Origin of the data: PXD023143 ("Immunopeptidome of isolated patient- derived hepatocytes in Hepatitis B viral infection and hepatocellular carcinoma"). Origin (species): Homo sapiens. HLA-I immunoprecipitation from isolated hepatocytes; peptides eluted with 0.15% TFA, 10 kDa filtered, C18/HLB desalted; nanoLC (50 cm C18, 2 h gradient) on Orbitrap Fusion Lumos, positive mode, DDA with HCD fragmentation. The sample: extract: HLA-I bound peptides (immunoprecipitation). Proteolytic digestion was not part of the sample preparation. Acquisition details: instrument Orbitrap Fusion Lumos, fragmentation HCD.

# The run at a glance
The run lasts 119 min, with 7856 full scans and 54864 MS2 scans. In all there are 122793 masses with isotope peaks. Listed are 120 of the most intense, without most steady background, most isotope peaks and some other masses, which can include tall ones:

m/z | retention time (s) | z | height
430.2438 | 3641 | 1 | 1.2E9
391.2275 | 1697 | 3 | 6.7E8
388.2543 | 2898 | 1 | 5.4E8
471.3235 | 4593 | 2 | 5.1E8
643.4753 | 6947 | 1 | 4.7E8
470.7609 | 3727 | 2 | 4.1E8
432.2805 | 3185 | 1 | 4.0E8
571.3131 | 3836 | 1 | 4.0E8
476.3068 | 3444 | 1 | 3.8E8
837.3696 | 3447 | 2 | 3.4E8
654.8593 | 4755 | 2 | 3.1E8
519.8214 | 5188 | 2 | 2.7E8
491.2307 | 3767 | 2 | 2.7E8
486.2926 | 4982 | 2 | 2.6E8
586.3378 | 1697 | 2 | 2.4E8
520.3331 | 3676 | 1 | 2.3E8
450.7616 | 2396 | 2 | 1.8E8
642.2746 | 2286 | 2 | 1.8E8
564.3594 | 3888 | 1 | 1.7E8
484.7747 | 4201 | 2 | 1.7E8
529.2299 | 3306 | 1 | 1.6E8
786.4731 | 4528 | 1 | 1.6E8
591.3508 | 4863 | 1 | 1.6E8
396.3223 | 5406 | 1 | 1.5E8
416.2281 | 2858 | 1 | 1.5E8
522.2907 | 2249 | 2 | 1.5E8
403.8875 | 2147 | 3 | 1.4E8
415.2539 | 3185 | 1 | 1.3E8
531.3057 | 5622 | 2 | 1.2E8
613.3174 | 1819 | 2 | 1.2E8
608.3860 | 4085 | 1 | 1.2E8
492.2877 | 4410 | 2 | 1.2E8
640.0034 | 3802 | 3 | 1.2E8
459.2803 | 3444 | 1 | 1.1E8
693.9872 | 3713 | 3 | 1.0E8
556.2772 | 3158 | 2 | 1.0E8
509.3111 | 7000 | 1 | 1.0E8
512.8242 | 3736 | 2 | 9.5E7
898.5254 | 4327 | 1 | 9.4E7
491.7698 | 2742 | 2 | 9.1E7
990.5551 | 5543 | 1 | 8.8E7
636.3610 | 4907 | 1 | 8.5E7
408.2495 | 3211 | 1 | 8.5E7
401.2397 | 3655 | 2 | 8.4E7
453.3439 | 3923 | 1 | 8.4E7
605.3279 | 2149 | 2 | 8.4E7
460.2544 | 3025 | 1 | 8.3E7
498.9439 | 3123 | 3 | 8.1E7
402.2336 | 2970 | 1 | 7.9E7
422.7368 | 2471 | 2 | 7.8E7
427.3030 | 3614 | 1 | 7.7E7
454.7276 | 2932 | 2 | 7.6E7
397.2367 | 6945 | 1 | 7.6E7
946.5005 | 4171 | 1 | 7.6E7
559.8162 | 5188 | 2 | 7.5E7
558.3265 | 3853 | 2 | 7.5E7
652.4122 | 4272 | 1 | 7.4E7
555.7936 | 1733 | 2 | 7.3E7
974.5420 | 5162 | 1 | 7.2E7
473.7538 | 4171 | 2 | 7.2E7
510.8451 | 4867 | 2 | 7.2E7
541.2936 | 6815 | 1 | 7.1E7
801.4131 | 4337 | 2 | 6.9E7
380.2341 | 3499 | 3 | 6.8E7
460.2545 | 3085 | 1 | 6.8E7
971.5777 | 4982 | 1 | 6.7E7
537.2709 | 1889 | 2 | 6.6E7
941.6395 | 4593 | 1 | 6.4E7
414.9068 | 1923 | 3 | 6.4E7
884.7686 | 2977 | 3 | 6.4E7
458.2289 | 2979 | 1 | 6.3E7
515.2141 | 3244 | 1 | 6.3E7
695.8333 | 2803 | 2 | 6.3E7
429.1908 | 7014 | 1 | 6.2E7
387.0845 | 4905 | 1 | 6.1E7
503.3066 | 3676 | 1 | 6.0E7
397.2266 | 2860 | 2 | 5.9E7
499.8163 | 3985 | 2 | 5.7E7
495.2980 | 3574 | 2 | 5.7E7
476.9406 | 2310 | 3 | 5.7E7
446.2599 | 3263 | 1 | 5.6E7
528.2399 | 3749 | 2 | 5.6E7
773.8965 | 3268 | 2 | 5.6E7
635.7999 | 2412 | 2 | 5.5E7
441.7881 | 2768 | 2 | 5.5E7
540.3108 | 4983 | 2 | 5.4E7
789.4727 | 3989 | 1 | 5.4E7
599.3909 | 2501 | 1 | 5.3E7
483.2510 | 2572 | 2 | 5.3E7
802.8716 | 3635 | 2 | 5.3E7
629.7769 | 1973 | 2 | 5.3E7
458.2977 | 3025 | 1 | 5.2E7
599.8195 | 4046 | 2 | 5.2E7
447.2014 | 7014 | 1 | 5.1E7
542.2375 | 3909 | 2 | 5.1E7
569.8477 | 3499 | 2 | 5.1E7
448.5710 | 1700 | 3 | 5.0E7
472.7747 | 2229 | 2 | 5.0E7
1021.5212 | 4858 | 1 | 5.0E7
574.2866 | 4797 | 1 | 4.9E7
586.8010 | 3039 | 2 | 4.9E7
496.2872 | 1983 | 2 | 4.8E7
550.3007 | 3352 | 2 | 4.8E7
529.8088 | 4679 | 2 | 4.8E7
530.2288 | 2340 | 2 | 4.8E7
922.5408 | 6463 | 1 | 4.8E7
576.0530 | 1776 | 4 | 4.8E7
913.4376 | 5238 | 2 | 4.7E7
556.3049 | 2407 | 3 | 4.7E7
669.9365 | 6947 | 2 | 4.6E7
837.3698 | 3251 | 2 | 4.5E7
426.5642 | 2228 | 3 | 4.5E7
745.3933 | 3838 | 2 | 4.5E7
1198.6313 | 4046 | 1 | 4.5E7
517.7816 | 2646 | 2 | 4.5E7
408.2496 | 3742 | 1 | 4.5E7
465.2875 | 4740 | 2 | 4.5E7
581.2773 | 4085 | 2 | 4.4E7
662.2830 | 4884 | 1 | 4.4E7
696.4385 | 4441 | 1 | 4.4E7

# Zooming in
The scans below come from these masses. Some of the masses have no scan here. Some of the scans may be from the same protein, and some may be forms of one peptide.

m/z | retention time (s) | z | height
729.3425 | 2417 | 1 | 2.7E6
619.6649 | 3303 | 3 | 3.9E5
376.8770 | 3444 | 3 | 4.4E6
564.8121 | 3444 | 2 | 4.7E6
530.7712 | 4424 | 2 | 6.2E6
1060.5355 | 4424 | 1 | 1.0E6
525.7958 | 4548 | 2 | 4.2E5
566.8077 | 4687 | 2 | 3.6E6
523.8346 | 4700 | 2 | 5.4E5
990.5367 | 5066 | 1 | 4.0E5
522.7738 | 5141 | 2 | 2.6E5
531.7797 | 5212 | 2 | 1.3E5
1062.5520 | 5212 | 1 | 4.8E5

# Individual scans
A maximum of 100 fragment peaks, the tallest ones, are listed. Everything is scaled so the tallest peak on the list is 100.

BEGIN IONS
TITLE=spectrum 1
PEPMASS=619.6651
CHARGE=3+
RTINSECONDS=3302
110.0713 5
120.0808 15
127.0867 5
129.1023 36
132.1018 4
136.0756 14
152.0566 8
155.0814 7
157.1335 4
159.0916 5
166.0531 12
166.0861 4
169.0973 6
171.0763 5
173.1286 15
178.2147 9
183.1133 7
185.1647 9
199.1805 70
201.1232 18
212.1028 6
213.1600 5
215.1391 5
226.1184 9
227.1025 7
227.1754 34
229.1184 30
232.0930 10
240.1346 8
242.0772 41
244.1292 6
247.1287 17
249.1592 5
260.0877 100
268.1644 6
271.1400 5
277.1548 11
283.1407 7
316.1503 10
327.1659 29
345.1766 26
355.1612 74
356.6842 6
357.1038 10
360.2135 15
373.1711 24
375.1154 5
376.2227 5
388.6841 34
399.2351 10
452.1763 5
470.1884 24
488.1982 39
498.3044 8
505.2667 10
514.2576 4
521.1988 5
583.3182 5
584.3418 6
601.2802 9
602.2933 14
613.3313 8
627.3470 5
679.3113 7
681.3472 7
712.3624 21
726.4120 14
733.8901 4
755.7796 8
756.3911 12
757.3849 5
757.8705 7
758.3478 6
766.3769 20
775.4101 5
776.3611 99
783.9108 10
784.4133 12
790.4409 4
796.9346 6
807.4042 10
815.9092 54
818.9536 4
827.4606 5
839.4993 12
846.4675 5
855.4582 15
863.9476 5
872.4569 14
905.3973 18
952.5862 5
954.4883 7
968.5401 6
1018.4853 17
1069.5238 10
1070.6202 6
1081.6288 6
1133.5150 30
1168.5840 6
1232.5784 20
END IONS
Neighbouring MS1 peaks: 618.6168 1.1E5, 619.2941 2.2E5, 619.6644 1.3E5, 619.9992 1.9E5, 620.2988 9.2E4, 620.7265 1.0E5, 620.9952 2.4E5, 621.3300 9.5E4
Sequence: ILVGNKVDLEPEREVM[+15.9949] (99%)
Source protein: Ras-related protein Rap-2c (RAP2C, Q9Y3L5)
Peaks accounted for: 166.0531 [y1], 679.3113 [y5], 776.3611 [y6], 388.6841 [y6++], 905.3973 [y7], 1018.4853 [y8], 1133.5150 [y9], 1232.5784 [y10], 766.3769 [y13++], 815.9092 [y14++], 872.4569 [y15++], 227.1754 [b2], 839.4993 [b8], 952.5862 [b9], 1081.6288 [b10], 796.9346 [b14++], 846.4675 [b15++], 201.1232 [y2-CH4SO], 712.3624 [y6-CH4SO], 758.3478 [y6-H2O], 356.6842 [y6-CH4SO++], 954.4883 [y8-CH4SO], 1069.5238 [y9-CH4SO], 1168.5840 [y10-CH4SO], 757.8705 [y13-NH3++], 783.9108 [y14-CH4SO++], 807.4042 [y14-NH3++], 863.9476 [y15-NH3++], 199.1805 [a2], 271.1400 [int(VGN)], 399.2351 [int(VGNK)], 784.4133 [y14-CH4SO++ isotope]

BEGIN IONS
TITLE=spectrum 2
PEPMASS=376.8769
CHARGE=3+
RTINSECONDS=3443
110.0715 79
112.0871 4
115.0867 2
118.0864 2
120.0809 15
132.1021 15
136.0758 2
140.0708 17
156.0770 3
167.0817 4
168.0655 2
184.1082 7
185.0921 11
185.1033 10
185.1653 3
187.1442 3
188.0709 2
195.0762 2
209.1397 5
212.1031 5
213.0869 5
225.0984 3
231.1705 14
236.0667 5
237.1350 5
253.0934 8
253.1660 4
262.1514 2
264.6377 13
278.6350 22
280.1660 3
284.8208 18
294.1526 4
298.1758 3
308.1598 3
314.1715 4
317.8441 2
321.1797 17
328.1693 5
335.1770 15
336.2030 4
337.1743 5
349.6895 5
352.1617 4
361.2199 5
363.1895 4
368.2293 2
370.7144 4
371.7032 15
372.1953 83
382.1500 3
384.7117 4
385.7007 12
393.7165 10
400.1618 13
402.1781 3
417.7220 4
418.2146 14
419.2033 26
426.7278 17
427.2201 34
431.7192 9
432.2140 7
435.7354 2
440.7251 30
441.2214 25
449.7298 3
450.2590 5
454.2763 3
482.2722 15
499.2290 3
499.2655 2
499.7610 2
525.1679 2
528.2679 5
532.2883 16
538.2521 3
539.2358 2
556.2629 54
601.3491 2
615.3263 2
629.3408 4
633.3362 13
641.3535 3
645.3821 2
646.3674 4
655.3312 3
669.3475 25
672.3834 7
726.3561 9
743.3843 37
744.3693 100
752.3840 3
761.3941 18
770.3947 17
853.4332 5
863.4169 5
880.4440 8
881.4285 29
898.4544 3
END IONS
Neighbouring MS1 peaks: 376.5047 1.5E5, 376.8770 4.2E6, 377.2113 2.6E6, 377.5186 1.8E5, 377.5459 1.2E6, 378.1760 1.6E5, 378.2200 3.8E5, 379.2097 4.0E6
Sequence: QTIRFDHVI (99%)
Source protein: Complement C1q subcomponent subunit B (C1QB, P02746)
Peaks accounted for: 132.1021 [y1], 231.1705 [y2], 368.2293 [y3], 393.7165 [y6++], 450.2590 [y7++], 646.3674 [b5], 761.3941 [b6], 898.4544 [b7], 449.7298 [b7++], 499.2655 [b8++], 384.7117 [y6-H2O++], 212.1031 [b2-H2O], 213.0869 [b2-NH3], 482.2722 [b4-NH3], 629.3408 [b5-NH3], 743.3843 [b6-H2O], 744.3693 [b6-NH3], 372.1953 [b6-H2O++], 880.4440 [b7-H2O], 881.4285 [b7-NH3], 440.7251 [b7-H2O++], 441.2214 [b7-NH3++], 209.1397 [int(HV-CO)], 225.0984 [int(DH-CO)], 237.1350 [int(HV)], 253.0934 [int(DH)], 352.1617 [int(DHV)], 400.1618 [int(FDH)], 419.2033 [int(RFD)], 499.2290 [int(FDHV)], 532.2883 [int(IRFD)], 556.2629 [int(RFDH)], 110.0715 [imm. H], 112.0871 [imm. R-NH3], 120.0809 [imm. F]

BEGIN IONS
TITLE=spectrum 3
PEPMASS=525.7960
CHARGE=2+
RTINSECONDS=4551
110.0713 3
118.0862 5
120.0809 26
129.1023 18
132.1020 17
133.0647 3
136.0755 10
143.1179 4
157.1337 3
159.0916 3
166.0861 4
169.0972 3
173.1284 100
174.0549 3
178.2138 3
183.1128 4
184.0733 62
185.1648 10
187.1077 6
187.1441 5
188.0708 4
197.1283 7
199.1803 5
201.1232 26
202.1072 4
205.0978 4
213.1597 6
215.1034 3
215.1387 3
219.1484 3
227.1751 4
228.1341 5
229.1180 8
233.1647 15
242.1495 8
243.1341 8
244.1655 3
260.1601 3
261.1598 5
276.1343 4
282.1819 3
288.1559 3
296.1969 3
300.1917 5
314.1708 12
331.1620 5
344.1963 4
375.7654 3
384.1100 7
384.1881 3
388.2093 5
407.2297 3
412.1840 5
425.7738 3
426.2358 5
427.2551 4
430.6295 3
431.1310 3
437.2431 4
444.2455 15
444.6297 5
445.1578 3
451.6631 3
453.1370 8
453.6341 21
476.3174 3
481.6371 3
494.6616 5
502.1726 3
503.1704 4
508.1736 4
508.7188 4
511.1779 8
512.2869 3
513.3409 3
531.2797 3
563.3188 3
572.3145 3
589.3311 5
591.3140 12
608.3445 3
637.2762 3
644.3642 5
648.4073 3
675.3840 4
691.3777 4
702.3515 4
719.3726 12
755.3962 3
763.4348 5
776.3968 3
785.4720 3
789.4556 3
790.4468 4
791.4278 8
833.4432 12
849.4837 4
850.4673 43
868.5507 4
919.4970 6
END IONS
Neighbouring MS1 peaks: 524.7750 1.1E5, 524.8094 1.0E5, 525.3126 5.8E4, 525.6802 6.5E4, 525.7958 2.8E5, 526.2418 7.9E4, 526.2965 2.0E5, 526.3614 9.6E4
Sequence: SLSDKIFQL (99%)
Source protein: Collagen alpha-1(XXVIII) chain (COL28A1, Q2UY09)
Peaks accounted for: 132.1020 [y1], 260.1601 [y2], 407.2297 [y3], 648.4073 [y5], 763.4348 [y6], 850.4673 [y7], 201.1232 [b2], 288.1559 [b3], 531.2797 [b5], 644.3642 [b6], 791.4278 [b7], 919.4970 [b8], 242.1495 [y2-H2O], 243.1341 [y2-NH3], 833.4432 [y7-NH3], 183.1128 [b2-H2O], 314.1708 [b6-NH3++], 173.1284 [a2], 331.1620 [int(SDK)], 444.2455 [int(LSDK)], 120.0809 [imm. F]

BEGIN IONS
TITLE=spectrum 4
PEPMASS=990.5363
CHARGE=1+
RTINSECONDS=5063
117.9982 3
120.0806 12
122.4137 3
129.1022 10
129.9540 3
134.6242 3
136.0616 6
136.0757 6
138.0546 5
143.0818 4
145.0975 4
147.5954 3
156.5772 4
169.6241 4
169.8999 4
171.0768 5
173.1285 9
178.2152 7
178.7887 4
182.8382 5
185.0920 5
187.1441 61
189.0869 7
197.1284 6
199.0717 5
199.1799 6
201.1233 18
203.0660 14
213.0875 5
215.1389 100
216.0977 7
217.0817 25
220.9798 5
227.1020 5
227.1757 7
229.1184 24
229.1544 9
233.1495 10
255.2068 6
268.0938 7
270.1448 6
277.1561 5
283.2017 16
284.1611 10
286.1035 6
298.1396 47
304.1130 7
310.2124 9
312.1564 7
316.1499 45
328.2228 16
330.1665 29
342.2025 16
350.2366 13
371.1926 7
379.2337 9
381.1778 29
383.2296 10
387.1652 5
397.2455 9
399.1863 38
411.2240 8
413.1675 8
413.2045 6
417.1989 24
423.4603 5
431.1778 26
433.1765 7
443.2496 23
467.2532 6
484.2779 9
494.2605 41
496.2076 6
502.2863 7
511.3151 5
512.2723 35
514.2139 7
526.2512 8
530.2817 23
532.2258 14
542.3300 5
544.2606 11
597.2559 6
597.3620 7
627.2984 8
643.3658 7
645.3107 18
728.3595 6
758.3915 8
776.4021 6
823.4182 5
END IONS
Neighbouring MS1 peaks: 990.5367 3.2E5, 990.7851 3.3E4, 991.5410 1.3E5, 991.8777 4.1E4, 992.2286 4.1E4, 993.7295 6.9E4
Sequence: TLIDSLDTL (95%)
Source protein: ER degradation-enhancing alpha-mannosidase-like protein 3 (EDEM3, Q9BZQ6)
Peaks accounted for: 233.1495 [y2], 776.4021 [y7], 215.1389 [b2], 328.2228 [b3], 443.2496 [b4], 530.2817 [b5], 643.3658 [b6], 758.3915 [b7], 330.1665 [y3-H2O], 645.3107 [y6-H2O], 512.2723 [b5-H2O], 187.1441 [a2], 502.2863 [a5], 298.1396 [int(IDS-H2O)], 316.1499 [int(IDS)], 342.2025 [int(LID)], 417.1989 [int(SLDT)], 431.1778 [int(DSLD)]

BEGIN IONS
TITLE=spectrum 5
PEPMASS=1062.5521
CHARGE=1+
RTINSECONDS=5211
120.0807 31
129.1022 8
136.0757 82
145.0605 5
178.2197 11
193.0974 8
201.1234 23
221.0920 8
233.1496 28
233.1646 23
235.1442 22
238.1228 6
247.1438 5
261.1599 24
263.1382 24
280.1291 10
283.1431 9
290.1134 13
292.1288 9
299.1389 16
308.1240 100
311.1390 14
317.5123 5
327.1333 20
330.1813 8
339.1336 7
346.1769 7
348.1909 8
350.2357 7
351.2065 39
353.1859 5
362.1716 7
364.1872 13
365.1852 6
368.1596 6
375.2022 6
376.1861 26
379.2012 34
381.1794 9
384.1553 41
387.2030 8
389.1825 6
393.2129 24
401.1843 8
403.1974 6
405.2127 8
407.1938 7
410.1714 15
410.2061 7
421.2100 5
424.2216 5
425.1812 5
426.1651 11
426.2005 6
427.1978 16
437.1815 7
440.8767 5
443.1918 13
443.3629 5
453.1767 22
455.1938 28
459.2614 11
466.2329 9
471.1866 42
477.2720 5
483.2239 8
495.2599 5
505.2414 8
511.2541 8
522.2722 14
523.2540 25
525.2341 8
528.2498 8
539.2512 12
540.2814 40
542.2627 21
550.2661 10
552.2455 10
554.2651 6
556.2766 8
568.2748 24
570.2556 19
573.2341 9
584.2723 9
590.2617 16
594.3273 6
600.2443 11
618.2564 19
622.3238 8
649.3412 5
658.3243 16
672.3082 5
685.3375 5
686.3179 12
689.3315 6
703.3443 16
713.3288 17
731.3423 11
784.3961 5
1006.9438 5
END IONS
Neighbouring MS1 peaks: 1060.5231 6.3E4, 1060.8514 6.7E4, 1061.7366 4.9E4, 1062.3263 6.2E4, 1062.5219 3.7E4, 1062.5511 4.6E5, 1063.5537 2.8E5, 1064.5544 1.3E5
Sequence: FLSGYYVTL (99%)
Source protein: Transmembrane protein 101 (TMEM101, Q96IK0)
Peaks accounted for: 233.1496 [y2], 261.1599 [b2], 348.1909 [b3], 405.2127 [b4], 568.2748 [b5], 731.3423 [b6], 477.2720 [y4-H2O], 387.2030 [b4-H2O], 550.2661 [b5-H2O], 713.3288 [b6-H2O], 233.1646 [a2], 540.2814 [a5], 703.3443 [a6], 120.0807 [imm. F], 136.0757 [imm. Y]

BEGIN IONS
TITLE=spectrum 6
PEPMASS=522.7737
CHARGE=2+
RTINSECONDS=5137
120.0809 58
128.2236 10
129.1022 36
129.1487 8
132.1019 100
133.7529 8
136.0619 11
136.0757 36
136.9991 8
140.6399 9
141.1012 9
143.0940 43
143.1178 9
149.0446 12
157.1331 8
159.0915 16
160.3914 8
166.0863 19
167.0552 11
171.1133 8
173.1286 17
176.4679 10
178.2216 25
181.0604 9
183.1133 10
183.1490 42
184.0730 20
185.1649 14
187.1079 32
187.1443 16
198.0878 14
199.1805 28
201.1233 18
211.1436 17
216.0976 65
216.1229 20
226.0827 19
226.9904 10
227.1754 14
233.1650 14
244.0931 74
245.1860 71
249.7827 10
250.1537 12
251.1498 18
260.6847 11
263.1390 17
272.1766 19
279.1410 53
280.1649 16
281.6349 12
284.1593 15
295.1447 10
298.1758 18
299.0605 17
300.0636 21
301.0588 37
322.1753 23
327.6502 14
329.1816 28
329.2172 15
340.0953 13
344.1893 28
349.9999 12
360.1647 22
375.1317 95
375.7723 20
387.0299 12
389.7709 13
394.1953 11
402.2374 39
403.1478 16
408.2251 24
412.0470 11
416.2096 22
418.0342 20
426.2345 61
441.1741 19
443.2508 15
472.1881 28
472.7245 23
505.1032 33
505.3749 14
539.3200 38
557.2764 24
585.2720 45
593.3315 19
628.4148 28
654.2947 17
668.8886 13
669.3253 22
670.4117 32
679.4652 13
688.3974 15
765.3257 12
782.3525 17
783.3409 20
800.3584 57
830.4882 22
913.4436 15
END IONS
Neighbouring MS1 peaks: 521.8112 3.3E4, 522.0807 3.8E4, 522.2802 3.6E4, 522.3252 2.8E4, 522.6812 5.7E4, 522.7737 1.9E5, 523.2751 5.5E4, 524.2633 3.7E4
Sequence: NEMPISQLL (99%)
Source protein: T-cell immunoglobulin and mucin domain-containing protein 4 (TIMD4, Q96H15)
Peaks accounted for: 132.1019 [y1], 245.1860 [y2], 670.4117 [y6], 244.0931 [b2], 375.1317 [b3], 472.1881 [b4], 585.2720 [b5], 800.3584 [b7], 913.4436 [b8], 227.1754 [y2-H2O], 443.2508 [y4-NH3], 226.0827 [b2-H2O], 654.2947 [b6-H2O], 782.3525 [b7-H2O], 783.3409 [b7-NH3], 216.0976 [a2], 557.2764 [a5], 280.1649 [int(PIS-H2O)], 298.1758 [int(PIS)], 329.1816 [int(ISQ)], 426.2345 [int(PISQ)], 539.3200 [int(PISQL)]

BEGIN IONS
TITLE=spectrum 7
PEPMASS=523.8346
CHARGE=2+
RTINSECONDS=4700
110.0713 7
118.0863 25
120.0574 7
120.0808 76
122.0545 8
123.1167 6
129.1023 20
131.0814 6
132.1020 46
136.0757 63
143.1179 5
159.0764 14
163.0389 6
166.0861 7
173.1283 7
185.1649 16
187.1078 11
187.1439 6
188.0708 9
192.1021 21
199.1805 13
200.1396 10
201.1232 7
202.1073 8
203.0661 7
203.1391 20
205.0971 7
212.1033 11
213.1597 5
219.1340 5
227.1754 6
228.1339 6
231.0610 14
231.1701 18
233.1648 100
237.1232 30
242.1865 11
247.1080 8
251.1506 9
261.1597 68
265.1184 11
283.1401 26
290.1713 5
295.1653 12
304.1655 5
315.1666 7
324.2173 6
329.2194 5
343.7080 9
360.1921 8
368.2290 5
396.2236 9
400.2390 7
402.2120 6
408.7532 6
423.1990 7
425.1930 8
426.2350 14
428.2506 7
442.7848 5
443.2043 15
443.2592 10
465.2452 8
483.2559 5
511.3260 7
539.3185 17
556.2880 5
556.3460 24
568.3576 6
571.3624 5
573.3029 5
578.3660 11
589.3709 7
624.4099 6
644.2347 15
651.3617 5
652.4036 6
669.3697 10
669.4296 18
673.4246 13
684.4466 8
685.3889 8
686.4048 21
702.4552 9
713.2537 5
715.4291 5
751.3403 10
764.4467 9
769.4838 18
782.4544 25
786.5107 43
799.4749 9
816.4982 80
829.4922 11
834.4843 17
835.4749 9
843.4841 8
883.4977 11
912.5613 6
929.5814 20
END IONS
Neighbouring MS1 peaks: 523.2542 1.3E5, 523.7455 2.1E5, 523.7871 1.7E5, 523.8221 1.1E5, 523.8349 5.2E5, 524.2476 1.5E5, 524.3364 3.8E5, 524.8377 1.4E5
Sequence: FLIKSINLV (99%)
Source protein: Kelch repeat and BTB domain-containing protein 3 (KBTBD3, Q8NAB2)
Peaks accounted for: 118.0863 [y1], 231.1701 [y2], 673.4246 [y6], 786.5107 [y7], 261.1597 [b2], 589.3709 [b5], 702.4552 [b6], 816.4982 [b7], 408.7532 [b7++], 929.5814 [b8], 213.1597 [y2-H2O], 769.4838 [y7-NH3], 571.3624 [b5-H2O], 684.4466 [b6-H2O], 799.4749 [b7-NH3], 400.2390 [b7-NH3++], 912.5613 [b8-NH3], 233.1648 [a2], 315.1666 [int(SIN)], 329.2194 [int(IKS)], 428.2506 [int(SINL)], 443.2592 [int(KSIN)], 120.0808 [imm. F]

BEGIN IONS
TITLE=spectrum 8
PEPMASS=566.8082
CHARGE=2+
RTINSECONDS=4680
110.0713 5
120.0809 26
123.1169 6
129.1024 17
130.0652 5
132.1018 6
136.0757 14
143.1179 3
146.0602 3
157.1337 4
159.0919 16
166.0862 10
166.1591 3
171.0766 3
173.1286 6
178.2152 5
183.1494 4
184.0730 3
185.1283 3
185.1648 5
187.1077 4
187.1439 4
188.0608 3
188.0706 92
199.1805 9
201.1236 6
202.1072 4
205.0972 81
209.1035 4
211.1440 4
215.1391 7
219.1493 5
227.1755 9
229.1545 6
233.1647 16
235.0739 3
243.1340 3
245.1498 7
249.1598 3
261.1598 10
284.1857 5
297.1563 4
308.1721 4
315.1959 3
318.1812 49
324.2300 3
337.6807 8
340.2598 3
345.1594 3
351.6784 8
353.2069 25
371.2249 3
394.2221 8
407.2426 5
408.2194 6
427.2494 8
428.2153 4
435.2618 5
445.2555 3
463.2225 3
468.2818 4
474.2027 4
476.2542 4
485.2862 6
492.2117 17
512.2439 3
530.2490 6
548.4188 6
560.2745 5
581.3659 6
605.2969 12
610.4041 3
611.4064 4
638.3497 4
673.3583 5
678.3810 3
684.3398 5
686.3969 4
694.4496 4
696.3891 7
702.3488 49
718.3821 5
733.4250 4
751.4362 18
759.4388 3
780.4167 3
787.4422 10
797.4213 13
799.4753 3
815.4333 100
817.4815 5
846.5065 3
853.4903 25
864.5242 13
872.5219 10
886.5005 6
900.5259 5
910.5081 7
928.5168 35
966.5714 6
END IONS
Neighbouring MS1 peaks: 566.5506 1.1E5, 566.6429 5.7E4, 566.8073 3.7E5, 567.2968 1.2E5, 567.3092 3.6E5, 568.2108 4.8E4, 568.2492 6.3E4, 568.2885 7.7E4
Sequence: M[+15.9949]SKEPLILW (99%)
Source protein: T-cell immunoglobulin and mucin domain-containing protein 4 (TIMD4, Q96H15)
Peaks accounted for: 205.0972 [y1], 318.1812 [y2], 235.0739 [b2], 492.2117 [b4], 702.3488 [b6], 351.6784 [b6++], 815.4333 [b7], 408.2194 [b7++], 928.5168 [b8], 171.0766 [b2-CH4SO], 345.1594 [b3-H2O], 428.2153 [b4-CH4SO], 474.2027 [b4-H2O], 638.3497 [b6-CH4SO], 684.3398 [b6-H2O], 751.4362 [b7-CH4SO], 797.4213 [b7-H2O], 864.5242 [b8-CH4SO], 910.5081 [b8-H2O], 787.4422 [a7], 900.5259 [a8], 324.2300 [int(PLI)], 340.2598 [int(LIL)], 468.2818 [int(KEPL)], 159.0919 [imm. W]

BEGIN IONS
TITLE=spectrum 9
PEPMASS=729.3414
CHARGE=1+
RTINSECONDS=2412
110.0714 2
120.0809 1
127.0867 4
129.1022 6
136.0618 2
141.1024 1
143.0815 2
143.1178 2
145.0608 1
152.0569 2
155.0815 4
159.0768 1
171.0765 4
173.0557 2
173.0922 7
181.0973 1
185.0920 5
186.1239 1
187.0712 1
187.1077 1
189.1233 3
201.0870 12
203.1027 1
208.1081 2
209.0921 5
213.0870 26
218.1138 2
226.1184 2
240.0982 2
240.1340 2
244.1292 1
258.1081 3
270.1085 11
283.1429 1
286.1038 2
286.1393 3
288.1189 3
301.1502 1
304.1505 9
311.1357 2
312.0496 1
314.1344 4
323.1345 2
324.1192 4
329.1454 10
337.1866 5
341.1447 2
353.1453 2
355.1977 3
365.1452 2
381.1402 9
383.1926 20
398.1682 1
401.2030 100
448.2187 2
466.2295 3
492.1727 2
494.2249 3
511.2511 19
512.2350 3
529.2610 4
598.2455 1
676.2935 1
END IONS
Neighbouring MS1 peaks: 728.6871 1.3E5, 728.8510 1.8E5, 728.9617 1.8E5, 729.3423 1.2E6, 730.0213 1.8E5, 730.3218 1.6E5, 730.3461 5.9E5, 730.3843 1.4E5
Sequence: AEQPDGL (90%)
Peaks accounted for: 189.1233 [y2], 304.1505 [y3], 401.2030 [y4], 529.2610 [y5], 201.0870 [b2], 329.1454 [b3], 598.2455 [b6], 286.1393 [y3-H2O], 383.1926 [y4-H2O], 511.2511 [y5-H2O], 512.2350 [y5-NH3], 173.0922 [a2], 301.1502 [a3], 145.0608 [int(DG-CO)], 173.0557 [int(DG)], 185.0920 [int(PD-CO)], 213.0870 [int(PD)], 226.1184 [int(QP)], 240.0982 [int(EQ-H2O)], 258.1081 [int(EQ)], 270.1085 [int(PDG)], 341.1447 [int(QPD)], 398.1682 [int(QPDG)]

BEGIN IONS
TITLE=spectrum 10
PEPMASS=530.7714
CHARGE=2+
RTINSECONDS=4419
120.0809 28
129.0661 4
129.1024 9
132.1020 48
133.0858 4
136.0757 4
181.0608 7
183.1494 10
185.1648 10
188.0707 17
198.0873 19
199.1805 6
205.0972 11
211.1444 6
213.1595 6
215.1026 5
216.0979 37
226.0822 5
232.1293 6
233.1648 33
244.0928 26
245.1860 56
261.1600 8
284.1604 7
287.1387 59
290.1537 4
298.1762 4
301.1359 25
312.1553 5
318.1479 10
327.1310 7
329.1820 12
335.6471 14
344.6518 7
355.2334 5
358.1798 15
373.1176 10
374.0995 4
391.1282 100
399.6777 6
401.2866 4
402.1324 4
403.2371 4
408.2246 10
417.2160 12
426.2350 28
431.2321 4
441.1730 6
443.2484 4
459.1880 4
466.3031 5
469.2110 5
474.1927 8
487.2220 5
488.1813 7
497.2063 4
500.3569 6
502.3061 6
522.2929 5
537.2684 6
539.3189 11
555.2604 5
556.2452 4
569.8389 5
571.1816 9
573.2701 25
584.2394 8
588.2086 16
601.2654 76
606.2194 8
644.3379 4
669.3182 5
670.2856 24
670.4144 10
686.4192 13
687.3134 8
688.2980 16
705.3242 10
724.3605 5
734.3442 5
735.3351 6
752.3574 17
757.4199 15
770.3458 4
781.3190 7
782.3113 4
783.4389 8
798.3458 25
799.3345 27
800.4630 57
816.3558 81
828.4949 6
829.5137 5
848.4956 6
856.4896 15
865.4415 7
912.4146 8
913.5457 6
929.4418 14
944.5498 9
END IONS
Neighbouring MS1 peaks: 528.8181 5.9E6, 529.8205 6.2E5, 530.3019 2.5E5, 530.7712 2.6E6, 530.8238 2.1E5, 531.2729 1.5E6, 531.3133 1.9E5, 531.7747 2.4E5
Compared with scan 6, the neutral mass is about 16.00 Da heavier. The peaks in common include scan 6's b2, y1, y2 and y6. Moved by the same mass: that scan's b3 to 391.1282, b4 to 488.1813, b5 to 601.2654, b7 to 816.3558, b8 to 929.4418.
Sequence: NEM[+15.9949]PISQLL (99%)
Source protein: T-cell immunoglobulin and mucin domain-containing protein 4 (TIMD4, Q96H15)
Peaks accounted for: 132.1020 [y1], 245.1860 [y2], 670.4144 [y6], 244.0928 [b2], 391.1282 [b3], 488.1813 [b4], 601.2654 [b5], 688.2980 [b6], 816.3558 [b7], 929.4418 [b8], 355.2334 [y3-H2O], 443.2484 [y4-NH3], 226.0822 [b2-H2O], 327.1310 [b3-CH4SO], 373.1176 [b3-H2O], 374.0995 [b3-NH3], 537.2684 [b5-CH4SO], 584.2394 [b5-NH3], 670.2856 [b6-H2O], 752.3574 [b7-CH4SO], 798.3458 [b7-H2O], 799.3345 [b7-NH3], 865.4415 [b8-CH4SO], 912.4146 [b8-NH3], 216.0979 [a2], 573.2701 [a5], 183.1494 [int(PI-CO)], 211.1444 [int(PI)], 298.1762 [int(PIS)], 329.1820 [int(ISQ)], 358.1798 [int(M[+15.9949]PI)], 426.2350 [int(PISQ)], 487.2220 [int(EM[+15.9949]PI)], 539.3189 [int(PISQL)]

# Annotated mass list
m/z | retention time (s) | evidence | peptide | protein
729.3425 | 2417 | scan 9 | AEQPDGL | -
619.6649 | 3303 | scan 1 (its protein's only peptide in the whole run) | ILVGNKVDLEPEREVM[+15.9949] | RAP2C (rests on one peptide)
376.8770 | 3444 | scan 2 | QTIRFDHVI | C1QB
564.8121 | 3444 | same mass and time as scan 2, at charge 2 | QTIRFDHVI | C1QB
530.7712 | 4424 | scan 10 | NEM[+15.9949]PISQLL | TIMD4
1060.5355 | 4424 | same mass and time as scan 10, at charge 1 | NEM[+15.9949]PISQLL | TIMD4
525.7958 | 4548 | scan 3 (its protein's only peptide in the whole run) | SLSDKIFQL | COL28A1 (rests on one peptide)
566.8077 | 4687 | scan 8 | M[+15.9949]SKEPLILW | TIMD4
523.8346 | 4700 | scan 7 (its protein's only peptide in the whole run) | FLIKSINLV | KBTBD3 (rests on one peptide)
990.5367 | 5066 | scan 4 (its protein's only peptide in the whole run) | TLIDSLDTL | EDEM3 (rests on one peptide)
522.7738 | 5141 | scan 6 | NEMPISQLL | TIMD4
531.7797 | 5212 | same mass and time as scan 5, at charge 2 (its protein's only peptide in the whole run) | FLSGYYVTL | TMEM101 (rests on one peptide)
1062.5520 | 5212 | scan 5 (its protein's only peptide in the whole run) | FLSGYYVTL | TMEM101 (rests on one peptide)

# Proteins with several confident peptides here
- Scans 6, 8 and 10: 2 peptides of T-cell immunoglobulin and mucin domain-containing protein 4 (TIMD4, Q96H15). These scans cover residues 1-9 and 308-316 of its 378 residues.